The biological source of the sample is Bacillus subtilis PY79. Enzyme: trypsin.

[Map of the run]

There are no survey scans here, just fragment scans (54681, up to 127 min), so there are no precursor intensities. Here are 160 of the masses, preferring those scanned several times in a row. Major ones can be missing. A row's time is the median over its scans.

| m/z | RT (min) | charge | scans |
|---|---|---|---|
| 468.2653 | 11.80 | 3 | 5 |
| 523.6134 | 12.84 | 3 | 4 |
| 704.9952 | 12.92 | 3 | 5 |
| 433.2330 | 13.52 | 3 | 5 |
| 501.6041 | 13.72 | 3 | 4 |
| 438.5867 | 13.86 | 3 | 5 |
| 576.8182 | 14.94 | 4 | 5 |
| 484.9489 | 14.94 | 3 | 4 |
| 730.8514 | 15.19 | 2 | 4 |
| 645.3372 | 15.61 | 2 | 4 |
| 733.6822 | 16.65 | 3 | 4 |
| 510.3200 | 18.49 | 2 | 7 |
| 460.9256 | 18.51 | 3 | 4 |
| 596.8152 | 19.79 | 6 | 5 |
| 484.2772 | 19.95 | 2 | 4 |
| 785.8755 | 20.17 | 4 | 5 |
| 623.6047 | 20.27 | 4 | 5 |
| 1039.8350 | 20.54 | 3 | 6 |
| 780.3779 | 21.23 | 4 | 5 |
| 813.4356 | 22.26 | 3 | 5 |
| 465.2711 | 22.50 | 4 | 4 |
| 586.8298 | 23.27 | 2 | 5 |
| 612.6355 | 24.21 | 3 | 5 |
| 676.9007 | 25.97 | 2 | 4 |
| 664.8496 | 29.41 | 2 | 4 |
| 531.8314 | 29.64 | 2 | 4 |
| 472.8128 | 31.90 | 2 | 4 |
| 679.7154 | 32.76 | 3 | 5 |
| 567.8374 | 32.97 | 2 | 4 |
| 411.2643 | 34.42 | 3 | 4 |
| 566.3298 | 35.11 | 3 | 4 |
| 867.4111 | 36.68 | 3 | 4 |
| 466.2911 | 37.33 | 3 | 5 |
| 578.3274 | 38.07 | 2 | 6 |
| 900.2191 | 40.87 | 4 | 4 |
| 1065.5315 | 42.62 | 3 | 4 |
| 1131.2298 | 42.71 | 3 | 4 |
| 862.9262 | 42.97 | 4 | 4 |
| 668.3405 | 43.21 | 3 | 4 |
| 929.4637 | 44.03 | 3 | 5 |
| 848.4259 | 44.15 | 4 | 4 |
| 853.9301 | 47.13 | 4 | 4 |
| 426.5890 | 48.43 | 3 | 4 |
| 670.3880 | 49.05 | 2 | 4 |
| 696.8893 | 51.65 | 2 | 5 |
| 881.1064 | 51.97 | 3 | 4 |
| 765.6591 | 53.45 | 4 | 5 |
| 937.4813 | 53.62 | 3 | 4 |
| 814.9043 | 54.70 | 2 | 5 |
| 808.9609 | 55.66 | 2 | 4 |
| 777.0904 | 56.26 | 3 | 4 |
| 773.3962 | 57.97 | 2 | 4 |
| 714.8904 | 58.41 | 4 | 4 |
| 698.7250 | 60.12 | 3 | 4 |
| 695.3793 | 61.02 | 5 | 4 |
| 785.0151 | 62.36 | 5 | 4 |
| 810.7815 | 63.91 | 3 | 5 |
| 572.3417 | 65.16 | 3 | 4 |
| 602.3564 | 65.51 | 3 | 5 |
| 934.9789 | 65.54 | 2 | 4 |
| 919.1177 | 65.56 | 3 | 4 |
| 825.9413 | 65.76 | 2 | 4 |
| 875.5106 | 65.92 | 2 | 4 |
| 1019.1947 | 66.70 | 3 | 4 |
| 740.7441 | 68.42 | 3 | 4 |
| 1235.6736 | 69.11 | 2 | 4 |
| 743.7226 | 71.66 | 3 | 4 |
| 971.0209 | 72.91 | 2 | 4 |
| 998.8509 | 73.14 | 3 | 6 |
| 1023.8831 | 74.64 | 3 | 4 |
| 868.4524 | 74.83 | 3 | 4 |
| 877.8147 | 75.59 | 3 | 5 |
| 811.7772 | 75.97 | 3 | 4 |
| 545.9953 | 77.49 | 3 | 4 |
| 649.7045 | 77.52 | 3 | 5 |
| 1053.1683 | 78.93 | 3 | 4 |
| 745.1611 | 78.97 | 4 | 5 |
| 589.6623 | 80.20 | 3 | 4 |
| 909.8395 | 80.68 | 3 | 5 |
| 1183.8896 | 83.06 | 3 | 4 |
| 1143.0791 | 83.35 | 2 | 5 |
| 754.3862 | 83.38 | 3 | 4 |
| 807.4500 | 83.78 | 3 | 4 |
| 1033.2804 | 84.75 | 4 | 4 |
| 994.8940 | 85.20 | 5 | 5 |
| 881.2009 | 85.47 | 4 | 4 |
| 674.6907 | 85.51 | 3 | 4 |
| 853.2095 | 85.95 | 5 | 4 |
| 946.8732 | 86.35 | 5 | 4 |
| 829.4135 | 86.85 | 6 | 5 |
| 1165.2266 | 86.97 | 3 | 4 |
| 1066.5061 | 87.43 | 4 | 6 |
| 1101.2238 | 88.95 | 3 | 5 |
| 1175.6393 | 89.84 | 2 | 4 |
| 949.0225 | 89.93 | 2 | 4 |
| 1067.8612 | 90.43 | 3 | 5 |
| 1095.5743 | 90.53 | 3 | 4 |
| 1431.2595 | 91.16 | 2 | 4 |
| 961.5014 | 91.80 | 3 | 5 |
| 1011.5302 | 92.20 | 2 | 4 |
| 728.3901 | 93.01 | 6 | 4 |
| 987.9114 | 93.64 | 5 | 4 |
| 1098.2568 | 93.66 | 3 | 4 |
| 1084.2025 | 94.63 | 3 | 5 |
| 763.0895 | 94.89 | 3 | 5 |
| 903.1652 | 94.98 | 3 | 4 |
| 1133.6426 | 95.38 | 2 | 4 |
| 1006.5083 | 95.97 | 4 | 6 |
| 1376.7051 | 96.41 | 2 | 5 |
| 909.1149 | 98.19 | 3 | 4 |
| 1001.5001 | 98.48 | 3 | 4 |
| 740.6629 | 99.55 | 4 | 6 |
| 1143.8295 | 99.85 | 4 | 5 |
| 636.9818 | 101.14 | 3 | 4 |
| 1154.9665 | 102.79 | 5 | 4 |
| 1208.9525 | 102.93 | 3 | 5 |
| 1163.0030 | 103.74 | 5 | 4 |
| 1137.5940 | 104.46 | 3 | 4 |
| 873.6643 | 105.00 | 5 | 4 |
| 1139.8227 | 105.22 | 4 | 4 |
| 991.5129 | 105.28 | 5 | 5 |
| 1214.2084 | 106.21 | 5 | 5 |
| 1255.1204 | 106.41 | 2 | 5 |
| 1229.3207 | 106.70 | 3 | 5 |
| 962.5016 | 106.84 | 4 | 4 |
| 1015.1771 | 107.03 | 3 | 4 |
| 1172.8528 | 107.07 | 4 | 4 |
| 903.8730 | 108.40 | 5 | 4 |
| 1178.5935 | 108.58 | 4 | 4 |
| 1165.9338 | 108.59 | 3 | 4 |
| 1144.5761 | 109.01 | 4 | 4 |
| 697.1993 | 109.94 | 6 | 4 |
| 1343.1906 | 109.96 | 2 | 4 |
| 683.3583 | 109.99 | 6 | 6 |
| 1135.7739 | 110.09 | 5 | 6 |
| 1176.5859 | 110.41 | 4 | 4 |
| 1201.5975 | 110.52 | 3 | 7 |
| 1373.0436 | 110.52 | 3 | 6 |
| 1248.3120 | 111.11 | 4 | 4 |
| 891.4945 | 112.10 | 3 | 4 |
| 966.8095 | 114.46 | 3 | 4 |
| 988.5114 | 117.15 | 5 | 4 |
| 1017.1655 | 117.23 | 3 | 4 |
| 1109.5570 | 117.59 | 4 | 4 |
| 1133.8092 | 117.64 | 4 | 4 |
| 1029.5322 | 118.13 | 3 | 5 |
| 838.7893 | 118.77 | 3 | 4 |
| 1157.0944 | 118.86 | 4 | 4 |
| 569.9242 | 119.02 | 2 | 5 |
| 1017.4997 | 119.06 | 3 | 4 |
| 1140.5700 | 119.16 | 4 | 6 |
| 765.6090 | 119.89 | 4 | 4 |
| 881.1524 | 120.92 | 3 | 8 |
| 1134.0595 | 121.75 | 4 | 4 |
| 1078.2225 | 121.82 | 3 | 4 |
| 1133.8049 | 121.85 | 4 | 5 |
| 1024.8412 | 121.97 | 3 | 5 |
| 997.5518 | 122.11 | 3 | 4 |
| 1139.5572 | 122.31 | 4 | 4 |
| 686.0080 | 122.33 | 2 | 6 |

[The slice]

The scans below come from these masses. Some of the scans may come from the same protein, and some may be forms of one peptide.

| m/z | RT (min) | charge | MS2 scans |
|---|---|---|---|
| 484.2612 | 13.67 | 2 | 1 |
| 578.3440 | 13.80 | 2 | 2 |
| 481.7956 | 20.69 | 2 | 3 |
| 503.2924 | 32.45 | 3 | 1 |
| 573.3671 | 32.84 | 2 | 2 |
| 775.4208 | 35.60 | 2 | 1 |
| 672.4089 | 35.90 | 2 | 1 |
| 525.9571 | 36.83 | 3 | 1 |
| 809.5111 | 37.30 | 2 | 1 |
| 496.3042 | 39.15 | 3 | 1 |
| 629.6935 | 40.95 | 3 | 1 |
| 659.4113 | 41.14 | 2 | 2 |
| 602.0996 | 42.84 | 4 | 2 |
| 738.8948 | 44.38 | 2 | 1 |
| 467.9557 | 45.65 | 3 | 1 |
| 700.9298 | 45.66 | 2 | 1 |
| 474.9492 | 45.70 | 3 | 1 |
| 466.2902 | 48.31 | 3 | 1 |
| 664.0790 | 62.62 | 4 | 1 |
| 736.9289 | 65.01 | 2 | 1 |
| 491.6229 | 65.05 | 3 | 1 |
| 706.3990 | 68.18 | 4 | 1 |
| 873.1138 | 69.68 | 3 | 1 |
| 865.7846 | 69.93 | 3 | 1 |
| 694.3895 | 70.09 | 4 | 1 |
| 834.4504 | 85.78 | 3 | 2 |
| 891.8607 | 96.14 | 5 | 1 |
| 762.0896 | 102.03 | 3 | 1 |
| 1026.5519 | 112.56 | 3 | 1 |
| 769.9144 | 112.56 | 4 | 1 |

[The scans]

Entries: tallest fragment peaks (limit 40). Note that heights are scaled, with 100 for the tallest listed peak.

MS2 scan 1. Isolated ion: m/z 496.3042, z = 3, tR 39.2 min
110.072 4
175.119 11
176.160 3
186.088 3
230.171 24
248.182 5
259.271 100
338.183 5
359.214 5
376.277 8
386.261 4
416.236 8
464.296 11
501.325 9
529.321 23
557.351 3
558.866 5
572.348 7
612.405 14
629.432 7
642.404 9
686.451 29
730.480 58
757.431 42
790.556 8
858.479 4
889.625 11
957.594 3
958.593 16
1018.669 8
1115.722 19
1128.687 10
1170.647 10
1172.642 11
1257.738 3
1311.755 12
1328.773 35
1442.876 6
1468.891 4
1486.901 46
Possible peptides:
1) [+229.1629]-EGLLDTPK[+229.1629]R [very strong, 99%]
Assigned peaks: y4 at 730.480; precursor at 1486.901; b5 at 757.431; intact tag at 230.171; b3 at 529.321; y6 at 958.593; y3-NH3 at 612.405; y1 at 175.119; y8 at 1128.687; a3 at 501.325; b4 at 642.404; b2 at 416.236; y3 at 629.432; b1 at 359.214; b6 at 858.479

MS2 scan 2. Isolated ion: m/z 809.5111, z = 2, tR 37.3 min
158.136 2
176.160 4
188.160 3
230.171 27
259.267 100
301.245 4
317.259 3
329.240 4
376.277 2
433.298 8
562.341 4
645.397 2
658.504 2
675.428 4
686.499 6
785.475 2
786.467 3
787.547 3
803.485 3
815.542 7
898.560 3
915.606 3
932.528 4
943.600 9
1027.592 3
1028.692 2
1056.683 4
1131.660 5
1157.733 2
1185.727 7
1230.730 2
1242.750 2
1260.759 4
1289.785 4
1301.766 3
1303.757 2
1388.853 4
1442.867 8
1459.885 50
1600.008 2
Possible peptides:
1) [+229.1629]-VK[+229.1629]EQLEGK[+229.1629] [very strong, 99%]
Assigned peaks: intact tag at 230.171; b4 at 943.600; y2 at 433.298; b3 at 815.542; b6 at 1185.727; b2 at 686.499; y6 at 932.528; a1 at 301.245; y4 at 675.428; b1 at 329.240; y3 at 562.341; b5 at 1056.683; y7 at 1289.785; y5 at 803.485; a4 at 915.606; a3 at 787.547; a5 at 1028.692; y1 at 376.277; y5-H2O at 785.475; a2 at 658.504; a6 at 1157.733; b7 at 1242.750; y7++ at 645.397

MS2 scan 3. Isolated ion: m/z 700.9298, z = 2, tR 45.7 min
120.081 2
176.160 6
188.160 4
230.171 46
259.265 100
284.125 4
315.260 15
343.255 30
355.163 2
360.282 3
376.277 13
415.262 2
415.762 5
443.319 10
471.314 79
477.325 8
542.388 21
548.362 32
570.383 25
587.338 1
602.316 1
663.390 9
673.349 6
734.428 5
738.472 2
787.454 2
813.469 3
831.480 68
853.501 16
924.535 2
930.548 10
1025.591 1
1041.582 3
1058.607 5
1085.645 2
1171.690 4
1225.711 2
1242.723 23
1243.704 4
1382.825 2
Possible peptides:
1) [+229.1629]-LQVPADATK[+229.1629] [very strong, 99%]
Assigned peaks: b2 at 471.314; y6 at 831.480; intact tag at 230.171; y3 at 548.362; b1 at 343.255; b3 at 570.383; a3 at 542.388; b6 at 853.501; a1 at 315.260; y1 at 376.277; a2 at 443.319; y7 at 930.548; y4 at 663.390; y2 at 477.325; y8 at 1058.607; y5 at 734.428; internal PAD at 284.125; y8-NH3 at 1041.582; y6-H2O at 813.469; b7 at 924.535; internal PADA at 355.163; b5 at 738.472; b8 at 1025.591

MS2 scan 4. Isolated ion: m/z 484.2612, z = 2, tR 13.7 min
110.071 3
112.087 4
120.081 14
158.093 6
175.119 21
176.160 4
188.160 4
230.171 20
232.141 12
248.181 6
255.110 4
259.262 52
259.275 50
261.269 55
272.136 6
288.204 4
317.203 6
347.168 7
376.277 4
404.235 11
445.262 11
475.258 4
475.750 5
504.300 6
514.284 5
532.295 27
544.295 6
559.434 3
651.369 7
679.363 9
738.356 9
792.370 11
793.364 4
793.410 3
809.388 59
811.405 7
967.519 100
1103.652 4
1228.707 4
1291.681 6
Possible peptides:
1) [+229.1629]-SQGFSGR [strong, 90%]
Assigned peaks: precursor at 967.519; y1 at 175.119; intact tag at 230.171; imm. F at 120.081; y2 at 232.141; b2 at 445.262; y1-NH3 at 158.093; b1 at 317.203; precursor-NH3++ at 475.750; imm. R-NH3 at 112.087; precursor-H2O++ at 475.258; b6 at 793.410

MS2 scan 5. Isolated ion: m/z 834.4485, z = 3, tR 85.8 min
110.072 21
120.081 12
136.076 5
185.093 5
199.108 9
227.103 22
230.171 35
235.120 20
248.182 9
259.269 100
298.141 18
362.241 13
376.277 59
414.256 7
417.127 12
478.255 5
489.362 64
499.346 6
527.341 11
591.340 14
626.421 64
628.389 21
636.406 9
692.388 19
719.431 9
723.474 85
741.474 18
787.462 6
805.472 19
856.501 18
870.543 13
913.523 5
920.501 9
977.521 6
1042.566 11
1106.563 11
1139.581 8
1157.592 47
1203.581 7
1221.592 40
Possible peptides:
1) [+229.1629]-M[+15.9949]TITLN[+0.9840]GEDPEALFPHLK[+229.1629] [very strong, 99%]
Assigned peaks: y4 at 723.474; y2 at 489.362; y3 at 626.421; y1 at 376.277; b9-CH4SO at 1157.592; b9 at 1221.592; intact tag at 230.171; internal PE at 227.103; b4-CH4SO at 628.389; imm. H at 110.072; internal PH at 235.120; b4 at 692.388; b5 at 805.472; internal PEA at 298.141; b6-CH4SO at 856.501; b5-CH4SO at 741.474; b3 at 591.340; y5 at 870.543; y4++ at 362.241; imm. F at 120.081; internal N[+0.9840]GED at 417.127; b3-CH4SO at 527.341; b8-CH4SO at 1042.566; b8 at 1106.563; internal PE-CO at 199.108; b6 at 920.501; b9-H2O at 1203.581; b2-CH4SO at 414.256; b5-H2O at 787.462; b7 at 977.521; b2 at 478.255; b7-CH4SO at 913.523

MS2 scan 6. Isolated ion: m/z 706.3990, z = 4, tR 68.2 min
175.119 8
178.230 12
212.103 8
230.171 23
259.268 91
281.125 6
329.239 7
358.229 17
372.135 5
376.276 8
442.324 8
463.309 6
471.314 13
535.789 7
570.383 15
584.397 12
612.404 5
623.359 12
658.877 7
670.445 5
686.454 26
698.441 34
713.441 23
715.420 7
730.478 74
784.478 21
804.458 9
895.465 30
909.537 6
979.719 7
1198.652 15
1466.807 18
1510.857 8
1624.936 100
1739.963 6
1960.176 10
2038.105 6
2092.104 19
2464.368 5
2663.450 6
Possible peptides:
1) [+229.1629]-QILEAIGEDPNREGLLDTPK[+229.1629]R [strong, 90%]
Assigned peaks: y12 at 1624.936; y4 at 730.478; b4 at 713.441; intact tag at 230.171; b5 at 784.478; b1 at 358.229; b9 at 1198.652; b2 at 471.314; b3 at 584.397; y12-NH3++ at 804.458; y1 at 175.119; internal PN at 212.103; y11-NH3 at 1510.857; y13 at 1739.963; y3-NH3 at 612.404

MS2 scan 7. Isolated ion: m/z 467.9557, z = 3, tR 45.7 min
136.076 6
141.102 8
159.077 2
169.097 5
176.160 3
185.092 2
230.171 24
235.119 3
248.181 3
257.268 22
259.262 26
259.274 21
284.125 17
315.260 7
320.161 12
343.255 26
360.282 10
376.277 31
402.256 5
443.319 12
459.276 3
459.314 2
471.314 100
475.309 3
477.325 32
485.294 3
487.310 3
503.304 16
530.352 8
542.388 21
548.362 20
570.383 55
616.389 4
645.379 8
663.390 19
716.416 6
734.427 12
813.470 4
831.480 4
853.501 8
Possible peptides:
1) [+229.1629]-LQVPADATK[+229.1629] as its M+1 isotope [very strong, 99%]
Assigned peaks: b2 at 471.314; b3 at 570.383; y2 at 477.325; y1 at 376.277; b1 at 343.255; intact tag at 230.171; a3 at 542.388; y3 at 548.362; y4 at 663.390; internal PAD at 284.125; y5 at 734.427; a2 at 443.319; y3-H2O at 530.352; y4-H2O at 645.379; b6 at 853.501; internal PA-CO at 141.102; a1 at 315.260; y5-H2O at 716.416; internal PA at 169.097; y6 at 831.480; y6-H2O at 813.470; y2-H2O at 459.314

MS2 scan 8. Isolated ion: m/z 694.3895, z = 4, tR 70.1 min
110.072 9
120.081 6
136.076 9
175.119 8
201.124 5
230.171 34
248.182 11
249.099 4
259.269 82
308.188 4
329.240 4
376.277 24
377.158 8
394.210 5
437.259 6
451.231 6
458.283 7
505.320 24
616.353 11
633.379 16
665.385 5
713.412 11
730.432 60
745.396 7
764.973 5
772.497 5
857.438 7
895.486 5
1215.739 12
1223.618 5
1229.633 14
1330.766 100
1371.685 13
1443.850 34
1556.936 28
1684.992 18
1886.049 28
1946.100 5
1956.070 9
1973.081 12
Possible peptides:
1) [+229.1629]-VEGTELK[+229.1629]DILQSDSAPQEK[+229.1629] [very strong, 99%]
Assigned peaks: b8 at 1330.766; y4 at 730.432; b9 at 1443.850; intact tag at 230.171; b10 at 1556.936; y1 at 376.277; y2 at 505.320; b11 at 1684.992; y3 at 633.379; b7 at 1215.739; b4 at 616.353; y4-NH3 at 713.412; b14-H2O at 1956.070; b2 at 458.283; b5 at 745.396; y3-H2O++ at 308.188; b1 at 329.240

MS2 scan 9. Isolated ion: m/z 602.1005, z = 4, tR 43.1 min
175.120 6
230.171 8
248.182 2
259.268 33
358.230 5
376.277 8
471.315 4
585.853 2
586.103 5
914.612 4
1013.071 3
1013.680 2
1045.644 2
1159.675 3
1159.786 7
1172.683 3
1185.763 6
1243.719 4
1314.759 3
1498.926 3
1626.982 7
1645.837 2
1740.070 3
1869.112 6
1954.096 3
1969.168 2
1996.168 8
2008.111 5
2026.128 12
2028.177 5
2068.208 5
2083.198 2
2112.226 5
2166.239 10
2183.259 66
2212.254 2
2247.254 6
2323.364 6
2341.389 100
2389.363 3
Possible peptides:
1) [+229.1629]-M[+15.9949]K[+229.1629]EVNK[+229.1629]EQIEQAVR [weak, 60%]
Assigned peaks: intact tag at 230.171; b8-CH4SO at 1626.982; y1 at 175.120; b10-CH4SO at 1869.112; precursor-CH4SO++++ at 586.103; b12-CH4SO at 2068.208; b9-CH4SO at 1740.070; b7-CH4SO at 1498.926

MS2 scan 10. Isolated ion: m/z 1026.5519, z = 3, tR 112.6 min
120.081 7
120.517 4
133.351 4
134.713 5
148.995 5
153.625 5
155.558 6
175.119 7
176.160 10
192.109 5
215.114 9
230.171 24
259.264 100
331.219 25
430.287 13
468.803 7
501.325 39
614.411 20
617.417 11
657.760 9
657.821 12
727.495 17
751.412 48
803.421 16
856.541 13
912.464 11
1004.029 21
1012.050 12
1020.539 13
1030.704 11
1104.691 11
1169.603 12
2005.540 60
Possible peptides:
1) [+229.1629]-TVAILEQLTEEQLDREIDLTSAFGR as its M+1 isotope [strong, 90%]
Assigned peaks: y7 at 751.412; b3 at 501.325; b1 at 331.219; intact tag at 230.171; b4 at 614.411; b5 at 727.495; precursor-NH3+++ at 1020.539; b6 at 856.541; b2 at 430.287; y2-NH3 at 215.114; y1 at 175.119; imm. F at 120.081

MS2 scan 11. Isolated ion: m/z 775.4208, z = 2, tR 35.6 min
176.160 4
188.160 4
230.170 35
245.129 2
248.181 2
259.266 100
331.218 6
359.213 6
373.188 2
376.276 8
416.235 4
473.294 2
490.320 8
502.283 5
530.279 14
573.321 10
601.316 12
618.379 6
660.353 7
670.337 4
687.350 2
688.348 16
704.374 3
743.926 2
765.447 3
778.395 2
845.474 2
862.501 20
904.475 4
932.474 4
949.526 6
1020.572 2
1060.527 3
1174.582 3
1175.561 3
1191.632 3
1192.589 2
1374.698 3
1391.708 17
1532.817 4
Possible peptides:
1) [+229.1629]-EGNASPFQNK[+229.1629] [very strong, 99%]
Assigned peaks: intact tag at 230.170; y5 at 862.501; b5 at 688.348; b3 at 530.279; b4 at 601.316; a4 at 573.321; y1 at 376.276; y2 at 490.320; a5 at 660.353; b1 at 359.213; y6 at 949.526; a1 at 331.218; y3 at 618.379; a3 at 502.283; a7 at 904.475; b7 at 932.474; b2 at 416.235; b5-H2O at 670.337; y9 at 1191.632; b9 at 1174.582; y4 at 765.447; b8 at 1060.527; internal PFQ at 373.188; y7 at 1020.572; y5-NH3 at 845.474; y2-NH3 at 473.294

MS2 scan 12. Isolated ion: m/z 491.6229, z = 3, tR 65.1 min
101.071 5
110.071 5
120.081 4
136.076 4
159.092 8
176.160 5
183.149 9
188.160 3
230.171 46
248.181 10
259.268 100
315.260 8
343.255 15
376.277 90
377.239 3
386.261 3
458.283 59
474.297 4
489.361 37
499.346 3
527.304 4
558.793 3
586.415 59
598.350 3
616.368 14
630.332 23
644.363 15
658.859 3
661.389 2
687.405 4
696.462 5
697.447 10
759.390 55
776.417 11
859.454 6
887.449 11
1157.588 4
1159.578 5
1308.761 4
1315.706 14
Possible peptides:
1) [+229.1629]-IDWDQPIK[+229.1629] [very strong, 99%]
Assigned peaks: y1 at 376.277; y3 at 586.415; b2 at 458.283; b4 at 759.390; intact tag at 230.171; y2 at 489.361; b3 at 644.363; b1 at 343.255; a3 at 616.368; b5 at 887.449; y4-NH3 at 697.447; imm. W at 159.092; a1 at 315.260; a5 at 859.454; imm. Q at 101.071; y4-H2O at 696.462

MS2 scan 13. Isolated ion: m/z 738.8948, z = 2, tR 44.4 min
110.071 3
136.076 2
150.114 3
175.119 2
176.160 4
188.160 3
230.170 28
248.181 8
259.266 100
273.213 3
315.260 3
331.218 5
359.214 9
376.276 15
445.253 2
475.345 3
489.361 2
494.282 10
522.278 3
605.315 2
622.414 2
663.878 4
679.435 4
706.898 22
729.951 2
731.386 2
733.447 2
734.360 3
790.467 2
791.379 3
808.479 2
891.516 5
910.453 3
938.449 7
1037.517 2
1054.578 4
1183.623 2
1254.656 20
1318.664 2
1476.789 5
Possible peptides:
1) [+229.1629]-EYM[+15.9949]EGFVK[+229.1629] [very strong, 99%]
Assigned peaks: intact tag at 230.170; precursor-CH4SO++ at 706.898; y1 at 376.276; a2 at 494.282; b1 at 359.214; b6-CH4SO at 938.449; precursor at 1476.789; a1 at 331.218; y6-CH4SO at 891.516; y7-CH4SO at 1054.578; y4 at 679.435; b2 at 522.278; b5-CH4SO at 791.379; y2 at 475.345; b4-CH4SO at 734.360; y5 at 808.479; imm. Y at 136.076; y5-H2O at 790.467; b3-CH4SO at 605.315; b7-CH4SO at 1037.517; y3 at 622.414

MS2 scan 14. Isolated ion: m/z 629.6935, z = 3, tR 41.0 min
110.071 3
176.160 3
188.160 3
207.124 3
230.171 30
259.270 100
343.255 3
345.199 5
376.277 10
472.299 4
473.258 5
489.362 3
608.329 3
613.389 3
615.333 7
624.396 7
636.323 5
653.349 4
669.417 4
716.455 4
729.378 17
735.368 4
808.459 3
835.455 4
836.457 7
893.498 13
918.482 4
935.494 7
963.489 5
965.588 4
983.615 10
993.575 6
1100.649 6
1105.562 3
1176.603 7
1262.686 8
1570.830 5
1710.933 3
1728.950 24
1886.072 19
Possible peptides:
1) [+229.1629]-DQYK[+229.1629]PGDTFK[+229.1629] as its M+1 isotope [very strong, 99%]
Assigned peaks: intact tag at 230.171; precursor at 1886.072; y6 at 893.498; y1 at 376.277; b7 at 1262.686; y3 at 624.396; b4 at 993.575; b1 at 345.199; b3 at 636.323; b2 at 473.258; a4 at 965.588; a3 at 608.329

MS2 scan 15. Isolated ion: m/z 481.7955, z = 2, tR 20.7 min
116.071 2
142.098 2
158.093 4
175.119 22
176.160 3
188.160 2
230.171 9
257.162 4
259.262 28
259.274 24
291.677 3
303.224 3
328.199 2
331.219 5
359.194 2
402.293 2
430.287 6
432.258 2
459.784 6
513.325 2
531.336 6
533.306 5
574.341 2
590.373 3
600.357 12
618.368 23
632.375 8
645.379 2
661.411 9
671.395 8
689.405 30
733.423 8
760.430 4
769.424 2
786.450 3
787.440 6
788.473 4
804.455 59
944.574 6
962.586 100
Possible peptides:
1) [+229.1629]-TVTSAVR [very strong, 99%]
Assigned peaks: precursor at 962.586; b5 at 689.405; b4 at 618.368; y1 at 175.119; b4-H2O at 600.357; intact tag at 230.171; a5 at 661.411; b5-H2O at 671.395; y6 at 632.375; b3 at 531.336; b2 at 430.287; b1 at 331.219; y5 at 533.306; y1-NH3 at 158.093; y2-NH3 at 257.162; b6 at 788.473; a1 at 303.224; a4 at 590.373; b3-H2O at 513.325; y4 at 432.258; a2 at 402.293; y3-NH3 at 328.199; internal VTSA at 359.194

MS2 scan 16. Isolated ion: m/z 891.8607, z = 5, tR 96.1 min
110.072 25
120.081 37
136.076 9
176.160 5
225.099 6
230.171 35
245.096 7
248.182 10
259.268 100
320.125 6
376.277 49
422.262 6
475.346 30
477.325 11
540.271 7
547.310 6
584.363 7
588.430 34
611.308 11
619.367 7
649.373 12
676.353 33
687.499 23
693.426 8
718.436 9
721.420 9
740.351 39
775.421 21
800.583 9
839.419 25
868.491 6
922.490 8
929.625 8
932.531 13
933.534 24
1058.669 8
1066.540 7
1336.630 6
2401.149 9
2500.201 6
Possible peptides:
1) [+229.1629]-M[+15.9949]YAEVFSGLN[+0.9840]EDPK[+229.1629]EHFQTIFGENHEELVLVK[+229.1629] as its M+1 isotope [weak, 40%]
2) [+229.1629]-M[+15.9949]YAEVFSGLN[+0.9840]EDPK[+229.1629]EHFQTIFGEN[+0.9840]HEELVLVK[+229.1629] [very weak, 25%]
3) [+229.1629]-M[+15.9949]YAEVFSGLNEDPK[+229.1629]EHFQ[+0.9840]TIFGENHEELVLVK[+229.1629] as its M+1 isotope [very weak, 10%]
4) [+229.1629]-M[+15.9949]YAEVFSGLN[+0.9840]EDPK[+229.1629]EHFQ[+0.9840]TIFGENHEELVLVK[+229.1629] [very weak, 5%]
Assigned peaks for the first candidate: y1 at 376.277; b4 at 740.351; imm. F at 120.081; intact tag at 230.171; y3 at 588.430; b4-CH4SO at 676.353; y2 at 475.346; b5 at 839.419; imm. H at 110.072; y4 at 687.499; b5-CH4SO at 775.421; b3 at 611.308; y5 at 800.583; internal PK[+229.1629]EH at 721.420; imm. Y at 136.076; y6 at 929.625; y7 at 1058.669; b6-CH4SO at 922.490; b8-CH4SO at 1066.540; b2 at 540.271; internal PK[+229.1629]E at 584.363; b3-CH4SO at 547.310; internal PK[+229.1629]EHF at 868.491

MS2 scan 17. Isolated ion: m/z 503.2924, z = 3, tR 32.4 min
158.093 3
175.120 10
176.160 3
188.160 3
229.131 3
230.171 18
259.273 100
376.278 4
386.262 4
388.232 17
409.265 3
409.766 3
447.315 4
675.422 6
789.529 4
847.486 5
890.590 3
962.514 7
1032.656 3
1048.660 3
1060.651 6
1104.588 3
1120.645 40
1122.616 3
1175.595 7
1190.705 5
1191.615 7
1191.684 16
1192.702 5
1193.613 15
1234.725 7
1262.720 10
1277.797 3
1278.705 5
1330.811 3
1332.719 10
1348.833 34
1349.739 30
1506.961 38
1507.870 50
Possible peptides:
1) [+229.1629]-GVFK[+229.1629]DDAAAR [very strong, 99%]
Assigned peaks: precursor at 1507.870; b6 at 1120.645; intact tag at 230.171; y4 at 388.232; b7 at 1191.684; y1 at 175.120; b8 at 1262.720; a8 at 1234.725; b2 at 386.262; y1-NH3 at 158.093; y8 at 1122.616; y2-NH3 at 229.131; b4 at 890.590

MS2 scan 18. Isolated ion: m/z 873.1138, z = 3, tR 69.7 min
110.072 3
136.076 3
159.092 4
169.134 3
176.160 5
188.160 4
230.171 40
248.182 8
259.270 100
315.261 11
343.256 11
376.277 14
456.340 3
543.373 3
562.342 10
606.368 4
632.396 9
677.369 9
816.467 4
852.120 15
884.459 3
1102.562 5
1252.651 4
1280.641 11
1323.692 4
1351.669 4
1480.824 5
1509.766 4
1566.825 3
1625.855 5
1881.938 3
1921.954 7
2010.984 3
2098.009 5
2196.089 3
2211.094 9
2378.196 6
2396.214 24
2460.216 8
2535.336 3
Possible peptides:
1) [+229.1629]-LGHSGTIAYEAWPVYDETK[+229.1629] with a sodium ion in place of a proton (+21.982 Da) (unlocalised) [weak, 40%]
Assigned peaks: intact tag at 230.171; y1 at 376.277; b1 at 343.256; b10 at 1280.641; a1 at 315.261; a10 at 1252.651; y3 at 606.368; imm. W at 159.092; y5 at 884.459; imm. H at 110.072; imm. Y at 136.076

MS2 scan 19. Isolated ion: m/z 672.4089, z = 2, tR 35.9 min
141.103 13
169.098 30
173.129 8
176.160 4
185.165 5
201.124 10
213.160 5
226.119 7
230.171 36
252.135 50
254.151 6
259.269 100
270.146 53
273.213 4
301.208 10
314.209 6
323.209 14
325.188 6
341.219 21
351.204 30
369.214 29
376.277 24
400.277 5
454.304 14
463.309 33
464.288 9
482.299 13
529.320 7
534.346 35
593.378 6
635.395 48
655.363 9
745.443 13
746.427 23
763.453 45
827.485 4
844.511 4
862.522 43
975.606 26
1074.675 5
Possible peptides: no reliable match

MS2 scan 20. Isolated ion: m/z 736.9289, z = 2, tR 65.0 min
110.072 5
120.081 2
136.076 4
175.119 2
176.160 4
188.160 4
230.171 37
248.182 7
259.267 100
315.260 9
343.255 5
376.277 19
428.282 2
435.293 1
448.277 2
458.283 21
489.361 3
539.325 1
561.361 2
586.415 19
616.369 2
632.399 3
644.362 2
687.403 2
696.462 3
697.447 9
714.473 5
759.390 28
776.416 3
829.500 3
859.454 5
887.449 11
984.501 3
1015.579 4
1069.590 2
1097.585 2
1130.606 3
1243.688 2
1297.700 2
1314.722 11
The same neutral mass as scan 12, in a different charge state and at about the same time. Shared peaks include scan 12's b1, b2, b3, b4, b5, y1, y2 and y3.
Possible peptides:
1) [+229.1629]-IDWDQPIK[+229.1629] [very strong, 99%]
Assigned peaks: intact tag at 230.171; b4 at 759.390; b2 at 458.283; y3 at 586.415; y1 at 376.277; b5 at 887.449; y4-NH3 at 697.447; a1 at 315.260; b1 at 343.255; a5 at 859.454; y4 at 714.473; y6 at 1015.579; y7 at 1130.606; y4-H2O at 696.462; y5 at 829.500; b6 at 984.501; y2 at 489.361; b3 at 644.362; b7 at 1097.585; a3 at 616.369; a7 at 1069.590

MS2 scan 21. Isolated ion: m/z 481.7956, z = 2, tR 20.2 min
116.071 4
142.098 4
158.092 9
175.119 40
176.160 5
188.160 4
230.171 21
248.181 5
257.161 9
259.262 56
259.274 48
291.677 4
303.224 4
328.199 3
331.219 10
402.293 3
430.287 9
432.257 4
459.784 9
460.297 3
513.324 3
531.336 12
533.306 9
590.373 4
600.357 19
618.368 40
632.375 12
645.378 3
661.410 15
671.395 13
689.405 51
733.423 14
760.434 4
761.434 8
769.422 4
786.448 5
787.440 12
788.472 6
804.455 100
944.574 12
The same precursor as scan 15. Recurring here: that scan's b3, b4, b5, b6, y1, y4, y5 and y6.
Possible peptides:
1) [+229.1629]-TVTSAVR [very strong, 99%]
Assigned peaks: b5 at 689.405; y1 at 175.119; b4 at 618.368; intact tag at 230.171; b4-H2O at 600.357; a5 at 661.410; b5-H2O at 671.395; y6 at 632.375; b3 at 531.336; b1 at 331.219; b2 at 430.287; y2-NH3 at 257.161; y1-NH3 at 158.092; y5 at 533.306; b6 at 788.472; a4 at 590.373; y4 at 432.257; a1 at 303.224; y3-NH3 at 328.199; b3-H2O at 513.324; a2 at 402.293

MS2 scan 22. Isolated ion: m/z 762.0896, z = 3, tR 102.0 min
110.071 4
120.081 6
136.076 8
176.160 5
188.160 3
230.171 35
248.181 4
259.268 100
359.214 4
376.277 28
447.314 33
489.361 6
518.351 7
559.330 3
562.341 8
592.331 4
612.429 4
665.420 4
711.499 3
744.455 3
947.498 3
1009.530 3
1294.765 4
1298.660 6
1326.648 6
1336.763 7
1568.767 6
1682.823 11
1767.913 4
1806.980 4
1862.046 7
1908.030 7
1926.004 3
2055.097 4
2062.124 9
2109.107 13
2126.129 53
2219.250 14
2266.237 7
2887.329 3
Possible peptides: not identified

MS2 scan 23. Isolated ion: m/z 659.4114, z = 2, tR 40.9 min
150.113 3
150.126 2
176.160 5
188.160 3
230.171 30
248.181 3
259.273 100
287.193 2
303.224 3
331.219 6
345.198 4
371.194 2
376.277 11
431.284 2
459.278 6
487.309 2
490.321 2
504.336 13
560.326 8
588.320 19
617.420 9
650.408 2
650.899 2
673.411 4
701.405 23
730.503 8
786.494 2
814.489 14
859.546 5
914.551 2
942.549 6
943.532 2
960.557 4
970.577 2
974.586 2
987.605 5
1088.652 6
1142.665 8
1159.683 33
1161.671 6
Possible peptides:
1) [+229.1629]-TQELIQK[+229.1629] [very strong, 99%]
Assigned peaks: intact tag at 230.171; b4 at 701.405; b3 at 588.320; b5 at 814.489; y2 at 504.336; y1 at 376.277; y3 at 617.420; y4 at 730.503; a3 at 560.326; b1 at 331.219; b6 at 942.549; b2 at 459.278; y5 at 859.546; y6 at 987.605; a4 at 673.411; a1 at 303.224; y2-NH3 at 487.309; precursor-H2O++ at 650.408; a5 at 786.494; a2 at 431.284; a6 at 914.551; precursor-NH3++ at 650.899; y6-NH3 at 970.577; internal QEL at 371.194

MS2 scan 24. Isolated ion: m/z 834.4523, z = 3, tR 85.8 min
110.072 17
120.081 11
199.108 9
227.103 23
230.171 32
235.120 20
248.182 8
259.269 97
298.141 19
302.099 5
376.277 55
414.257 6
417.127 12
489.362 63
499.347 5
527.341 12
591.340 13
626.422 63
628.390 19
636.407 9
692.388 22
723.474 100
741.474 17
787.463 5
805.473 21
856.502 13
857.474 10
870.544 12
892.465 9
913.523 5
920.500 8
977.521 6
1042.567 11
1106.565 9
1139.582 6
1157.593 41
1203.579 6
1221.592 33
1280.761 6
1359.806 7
Same precursor as scan 5 and at about the same time. The peaks in common include that scan's b7, b8, b9, y1, y2, y3, y4 and y5.
Possible peptides:
1) [+229.1629]-M[+15.9949]TITLN[+0.9840]GEDPEALFPHLK[+229.1629] [very strong, 99%]
Assigned peaks: y4 at 723.474; y2 at 489.362; y3 at 626.422; y1 at 376.277; b9-CH4SO at 1157.593; b9 at 1221.592; intact tag at 230.171; internal PE at 227.103; b4 at 692.388; b5 at 805.473; internal PH at 235.120; internal PEA at 298.141; b4-CH4SO at 628.390; b5-CH4SO at 741.474; imm. H at 110.072; b6-CH4SO at 856.502; b3 at 591.340; internal N[+0.9840]GED at 417.127; b3-CH4SO at 527.341; y5 at 870.544; b8-CH4SO at 1042.567; imm. F at 120.081; internal PE-CO at 199.108; b8 at 1106.565; b6 at 920.500; y9 at 1280.761; b9-H2O at 1203.579; b2-CH4SO at 414.257; b7 at 977.521; internal N[+0.9840]GE at 302.099; b5-H2O at 787.463; b7-CH4SO at 913.523

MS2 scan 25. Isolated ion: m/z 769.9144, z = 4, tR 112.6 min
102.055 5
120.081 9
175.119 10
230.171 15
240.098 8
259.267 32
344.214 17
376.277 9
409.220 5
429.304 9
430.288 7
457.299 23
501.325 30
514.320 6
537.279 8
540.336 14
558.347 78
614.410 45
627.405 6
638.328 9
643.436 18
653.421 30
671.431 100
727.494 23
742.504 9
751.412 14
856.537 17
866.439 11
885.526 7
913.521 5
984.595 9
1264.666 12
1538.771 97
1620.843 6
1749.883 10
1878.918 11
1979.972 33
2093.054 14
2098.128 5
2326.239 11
Possible peptides:
1) [+229.1629]-TVAILEQLTEEQLDREIDLTSAFGR [very strong, 99%]
Assigned peaks: b4 at 614.410; y17 at 1979.972; b3 at 501.325; b5 at 727.494; b6 at 856.537; intact tag at 230.171; y18 at 2093.054; y7 at 751.412; y11 at 1264.666; b18 at 2326.239; y16 at 1878.918; y8 at 866.439; y1 at 175.119; y15 at 1749.883; imm. F at 120.081; b7 at 984.595; y6 at 638.328; y5 at 537.279; b2 at 430.288; y14 at 1620.843; imm. E at 102.055; b16 at 2098.128

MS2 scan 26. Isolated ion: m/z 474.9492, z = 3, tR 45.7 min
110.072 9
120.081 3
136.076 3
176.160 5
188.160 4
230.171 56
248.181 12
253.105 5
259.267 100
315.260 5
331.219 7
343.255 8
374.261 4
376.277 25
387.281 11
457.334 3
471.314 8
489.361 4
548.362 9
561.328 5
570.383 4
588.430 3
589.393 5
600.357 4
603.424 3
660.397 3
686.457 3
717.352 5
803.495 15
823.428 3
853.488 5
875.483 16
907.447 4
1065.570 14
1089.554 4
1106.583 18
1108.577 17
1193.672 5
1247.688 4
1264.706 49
Compared with scan 3, the neutral mass is about 21.98 Da heavier. Shared peaks include scan 3's b1, b2, b3, y1 and y3. Moved by the same mass: scan 3's b6 to 875.483.
Possible peptides:
1) [+229.1629]-LQVPADATK[+229.1629] with a sodium ion in place of a proton (+21.982 Da); the site is not settled [strong, 90%]
Assigned peaks: intact tag at 230.171; y1 at 376.277; b6 at 875.483; y3 at 548.362; b2 at 471.314; b1 at 343.255; a1 at 315.260; b3 at 570.383

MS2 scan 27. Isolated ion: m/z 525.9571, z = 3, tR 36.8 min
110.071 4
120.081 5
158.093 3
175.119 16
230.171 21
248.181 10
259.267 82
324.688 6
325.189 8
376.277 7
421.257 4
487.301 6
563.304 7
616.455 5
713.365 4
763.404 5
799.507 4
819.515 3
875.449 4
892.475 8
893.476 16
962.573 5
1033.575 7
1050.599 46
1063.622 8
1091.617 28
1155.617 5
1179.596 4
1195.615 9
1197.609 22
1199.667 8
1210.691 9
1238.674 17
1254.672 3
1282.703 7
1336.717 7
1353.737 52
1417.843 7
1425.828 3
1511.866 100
Possible peptides:
1) [+229.1629]-M[+15.9949]K[+229.1629]EYEFVR [strong, 90%]
Assigned peaks: b5-CH4SO at 1091.617; intact tag at 230.171; y1 at 175.119; y7 at 1199.667; b5 at 1155.617; b4-CH4SO at 962.573; imm. F at 120.081; b3-CH4SO at 799.507; y5 at 713.365; y3 at 421.257; y1-NH3 at 158.093

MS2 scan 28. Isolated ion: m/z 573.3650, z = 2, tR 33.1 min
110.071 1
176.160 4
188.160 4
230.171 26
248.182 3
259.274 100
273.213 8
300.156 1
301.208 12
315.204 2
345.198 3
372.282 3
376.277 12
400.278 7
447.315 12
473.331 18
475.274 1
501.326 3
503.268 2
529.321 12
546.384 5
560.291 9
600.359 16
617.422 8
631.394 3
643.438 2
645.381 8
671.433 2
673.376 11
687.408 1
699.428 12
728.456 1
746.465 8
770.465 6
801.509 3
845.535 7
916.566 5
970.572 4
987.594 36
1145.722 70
Possible peptides:
1) [+229.1629]-AVEAVAK[+229.1629] [strong, 90%]
Assigned peaks: intact tag at 230.171; b4 at 600.359; b3 at 529.321; b1 at 301.208; b5 at 699.428; y1 at 376.277; y2 at 447.315; y5 at 746.465; y4 at 617.422; a1 at 273.213; y6 at 845.535; b2 at 400.278; b6 at 770.465; y3 at 546.384; a2 at 372.282; a3 at 501.326; a5 at 671.433; internal VEA at 300.156; y5-H2O at 728.456

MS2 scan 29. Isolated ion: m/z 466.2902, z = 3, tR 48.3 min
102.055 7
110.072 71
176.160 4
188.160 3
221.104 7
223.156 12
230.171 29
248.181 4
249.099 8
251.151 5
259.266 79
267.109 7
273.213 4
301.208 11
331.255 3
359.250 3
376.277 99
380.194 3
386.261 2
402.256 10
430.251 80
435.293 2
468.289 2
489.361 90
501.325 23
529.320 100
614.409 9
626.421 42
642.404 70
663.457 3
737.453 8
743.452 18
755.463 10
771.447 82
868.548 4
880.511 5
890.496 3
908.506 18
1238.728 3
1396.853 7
Possible peptides:
1) [+229.1629]-AEVLEHIK[+229.1629] [very strong, 99%]
Assigned peaks: b3 at 529.320; y1 at 376.277; y2 at 489.361; b5 at 771.447; b2 at 430.251; imm. H at 110.072; b4 at 642.404; y3 at 626.421; intact tag at 230.171; a3 at 501.325; a5 at 743.452; b6 at 908.506; internal HI-CO at 223.156; b1 at 301.208; y4 at 755.463; a2 at 402.256; a4 at 614.409; y4-H2O at 737.453; internal EH-H2O at 249.099; imm. E at 102.055; internal EH at 267.109; precursor at 1396.853; internal HI at 251.151; a6 at 880.511; y5 at 868.548; a1 at 273.213; internal LEH at 380.194; y1-NH3 at 359.250; b6-H2O at 890.496

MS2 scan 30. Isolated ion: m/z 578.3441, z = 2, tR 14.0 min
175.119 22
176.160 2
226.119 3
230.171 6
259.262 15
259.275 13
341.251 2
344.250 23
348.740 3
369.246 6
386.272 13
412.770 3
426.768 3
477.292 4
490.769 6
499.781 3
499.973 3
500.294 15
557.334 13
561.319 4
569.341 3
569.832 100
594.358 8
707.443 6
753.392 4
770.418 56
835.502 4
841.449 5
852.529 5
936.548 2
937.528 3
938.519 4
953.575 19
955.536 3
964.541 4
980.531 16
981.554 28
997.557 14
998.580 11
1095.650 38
Possible peptides:
1) [+229.1629]-RPQLQER [strong, 95%]
Assigned peaks: precursor-NH3++ at 569.832; y6 at 770.418; y1 at 175.119; b1 at 386.272; b3-NH3 at 594.358; intact tag at 230.171; b4-NH3 at 707.443; b5 at 852.529; b6-NH3 at 964.541; b5-NH3 at 835.502; y6-NH3 at 753.392; internal PQ at 226.119; b5++ at 426.768; precursor-H2O++ at 569.341

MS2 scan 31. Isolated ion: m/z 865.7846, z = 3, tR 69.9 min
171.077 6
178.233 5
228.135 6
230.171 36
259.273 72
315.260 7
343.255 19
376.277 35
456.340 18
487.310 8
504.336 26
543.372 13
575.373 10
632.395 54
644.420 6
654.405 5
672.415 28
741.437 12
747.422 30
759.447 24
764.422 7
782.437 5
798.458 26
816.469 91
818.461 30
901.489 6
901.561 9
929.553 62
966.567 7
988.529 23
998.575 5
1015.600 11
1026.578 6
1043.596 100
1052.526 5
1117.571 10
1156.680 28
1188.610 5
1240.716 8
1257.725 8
Possible peptides:
1) [+229.1629]-LGHSGTIAYEAWPVYDETK[+229.1629] [weak, 60%]
Assigned peaks: intact tag at 230.171; y1 at 376.277; b1 at 343.255; a1 at 315.260; b6-H2O at 764.422; b8 at 966.567; b6 at 782.437

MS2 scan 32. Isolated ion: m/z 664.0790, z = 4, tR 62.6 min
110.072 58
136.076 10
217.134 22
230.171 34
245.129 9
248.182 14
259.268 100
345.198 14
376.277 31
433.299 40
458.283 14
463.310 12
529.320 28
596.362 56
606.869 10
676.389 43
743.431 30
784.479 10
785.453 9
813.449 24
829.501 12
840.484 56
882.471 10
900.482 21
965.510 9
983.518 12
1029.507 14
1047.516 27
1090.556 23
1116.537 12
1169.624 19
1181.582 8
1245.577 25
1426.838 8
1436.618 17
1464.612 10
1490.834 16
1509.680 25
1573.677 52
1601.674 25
Possible peptides:
1) [+229.1629]-DIAFHSM[+15.9949]C[+47.9847]EHHLVPFYGK[+229.1629] [strong, 85%]
Assigned peaks: imm. H at 110.072; y3 at 596.362; y5 at 840.484; a11 at 1573.677; b4 at 676.389; y2 at 433.299; intact tag at 230.171; y1 at 376.277; y4 at 743.431; b3 at 529.320; b7 at 1047.516; b11 at 1601.674; b5 at 813.449; internal PF-CO at 217.134; b6 at 900.482; a10 at 1436.618; b2 at 458.283; b7-H2O at 1029.507; b1 at 345.198; b7-CH4SO at 983.518; b6-H2O at 882.471; b10 at 1464.612; imm. Y at 136.076; internal PF at 245.129; a5 at 785.453

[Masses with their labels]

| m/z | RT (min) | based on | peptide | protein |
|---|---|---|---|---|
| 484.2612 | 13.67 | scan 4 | [+229.1629]-SQGFSGR | - |
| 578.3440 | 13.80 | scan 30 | [+229.1629]-RPQLQER | folE |
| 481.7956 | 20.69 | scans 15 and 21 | [+229.1629]-TVTSAVR | folE |
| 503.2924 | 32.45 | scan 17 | [+229.1629]-GVFK[+229.1629]DDAAAR | folE |
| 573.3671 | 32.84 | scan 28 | [+229.1629]-AVEAVAK[+229.1629] | folE |
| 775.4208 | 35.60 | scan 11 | [+229.1629]-EGNASPFQNK[+229.1629] | yjoA |
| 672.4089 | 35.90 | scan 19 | unassigned | - |
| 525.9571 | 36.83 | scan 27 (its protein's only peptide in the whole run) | [+229.1629]-M[+15.9949]K[+229.1629]EYEFVR | yjzH (rests on one peptide) |
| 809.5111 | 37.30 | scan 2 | [+229.1629]-VK[+229.1629]EQLEGK[+229.1629] | leuS |
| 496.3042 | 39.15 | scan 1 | [+229.1629]-EGLLDTPK[+229.1629]R | folE |
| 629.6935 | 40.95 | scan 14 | [+229.1629]-DQYK[+229.1629]PGDTFK[+229.1629] as its M+1 isotope | thiI |
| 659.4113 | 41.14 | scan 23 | [+229.1629]-TQELIQK[+229.1629] | thiI |
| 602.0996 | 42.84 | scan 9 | [+229.1629]-M[+15.9949]K[+229.1629]EVNK[+229.1629]EQIEQAVR (uncertain) | folE, if the peptide is right |
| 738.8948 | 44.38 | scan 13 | [+229.1629]-EYM[+15.9949]EGFVK[+229.1629] | leuS |
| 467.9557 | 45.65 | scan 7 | [+229.1629]-LQVPADATK[+229.1629] as its M+1 isotope | leuS |
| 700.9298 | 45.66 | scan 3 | [+229.1629]-LQVPADATK[+229.1629] | leuS |
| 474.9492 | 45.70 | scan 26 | [+229.1629]-LQVPADATK[+229.1629] + a sodium ion in place of a proton (+21.982 Da) (site open) | leuS |
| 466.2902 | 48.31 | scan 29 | [+229.1629]-AEVLEHIK[+229.1629] | folE |
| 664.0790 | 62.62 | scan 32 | [+229.1629]-DIAFHSM[+15.9949]C[+47.9847]EHHLVPFYGK[+229.1629] | folE |
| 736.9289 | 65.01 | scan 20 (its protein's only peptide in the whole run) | [+229.1629]-IDWDQPIK[+229.1629] | ysdB (rests on one peptide) |
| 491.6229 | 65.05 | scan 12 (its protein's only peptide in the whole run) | [+229.1629]-IDWDQPIK[+229.1629] | ysdB (rests on one peptide) |
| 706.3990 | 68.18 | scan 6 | [+229.1629]-QILEAIGEDPNREGLLDTPK[+229.1629]R | folE |
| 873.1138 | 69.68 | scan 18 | [+229.1629]-LGHSGTIAYEAWPVYDETK[+229.1629] with a sodium ion in place of a proton (+21.982 Da); the site is not settled (only a guess) | leuS, if the peptide is right |
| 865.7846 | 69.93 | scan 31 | [+229.1629]-LGHSGTIAYEAWPVYDETK[+229.1629] (uncertain) | leuS, if the peptide is right |
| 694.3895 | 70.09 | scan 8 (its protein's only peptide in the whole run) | [+229.1629]-VEGTELK[+229.1629]DILQSDSAPQEK[+229.1629] | prpC (rests on one peptide) |
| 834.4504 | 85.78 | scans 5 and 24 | [+229.1629]-M[+15.9949]TITLN[+0.9840]GEDPEALFPHLK[+229.1629] | thiI |
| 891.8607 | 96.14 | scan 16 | [+229.1629]-M[+15.9949]YAEVFSGLN[+0.9840]EDPK[+229.1629]EHFQTIFGENHEELVLVK[+229.1629] as its M+1 isotope (only a guess) | folE, if the peptide is right |
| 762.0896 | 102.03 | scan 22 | unassigned | - |
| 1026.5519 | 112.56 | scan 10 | [+229.1629]-TVAILEQLTEEQLDREIDLTSAFGR as its M+1 isotope | yjoA |
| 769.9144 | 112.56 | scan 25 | [+229.1629]-TVAILEQLTEEQLDREIDLTSAFGR | yjoA |

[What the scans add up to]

- Scans 1, 6, 15, 17, 21, 28, 29, 30 and 32: 8 peptides of GTP cyclohydrolase 1 (folE, P19465). These scans cover residues 15-35, 71-88, 109-122 and 163-187 of its 190 residues. Scans 9 and 16 may belong here too.
- Scans 2, 3, 7, 13 and 26: 3 peptides of Leucine--tRNA ligase (leuS, P36430). These scans cover residues 696-703, 758-766 and 779-786 of its 804 residues. Scans 18 and 31 may belong here too.
- Scans 5, 14, 23 and 24: 3 peptides of Probable tRNA sulfurtransferase (thiI, O34595). These scans cover residues 50-67, 98-107 and 247-253 of its 401 residues.
- Scans 10, 11 and 25: 2 peptides of Uncharacterized protein YjoA (yjoA, O34334). These scans cover residues 61-70 and 89-113 of its 154 residues.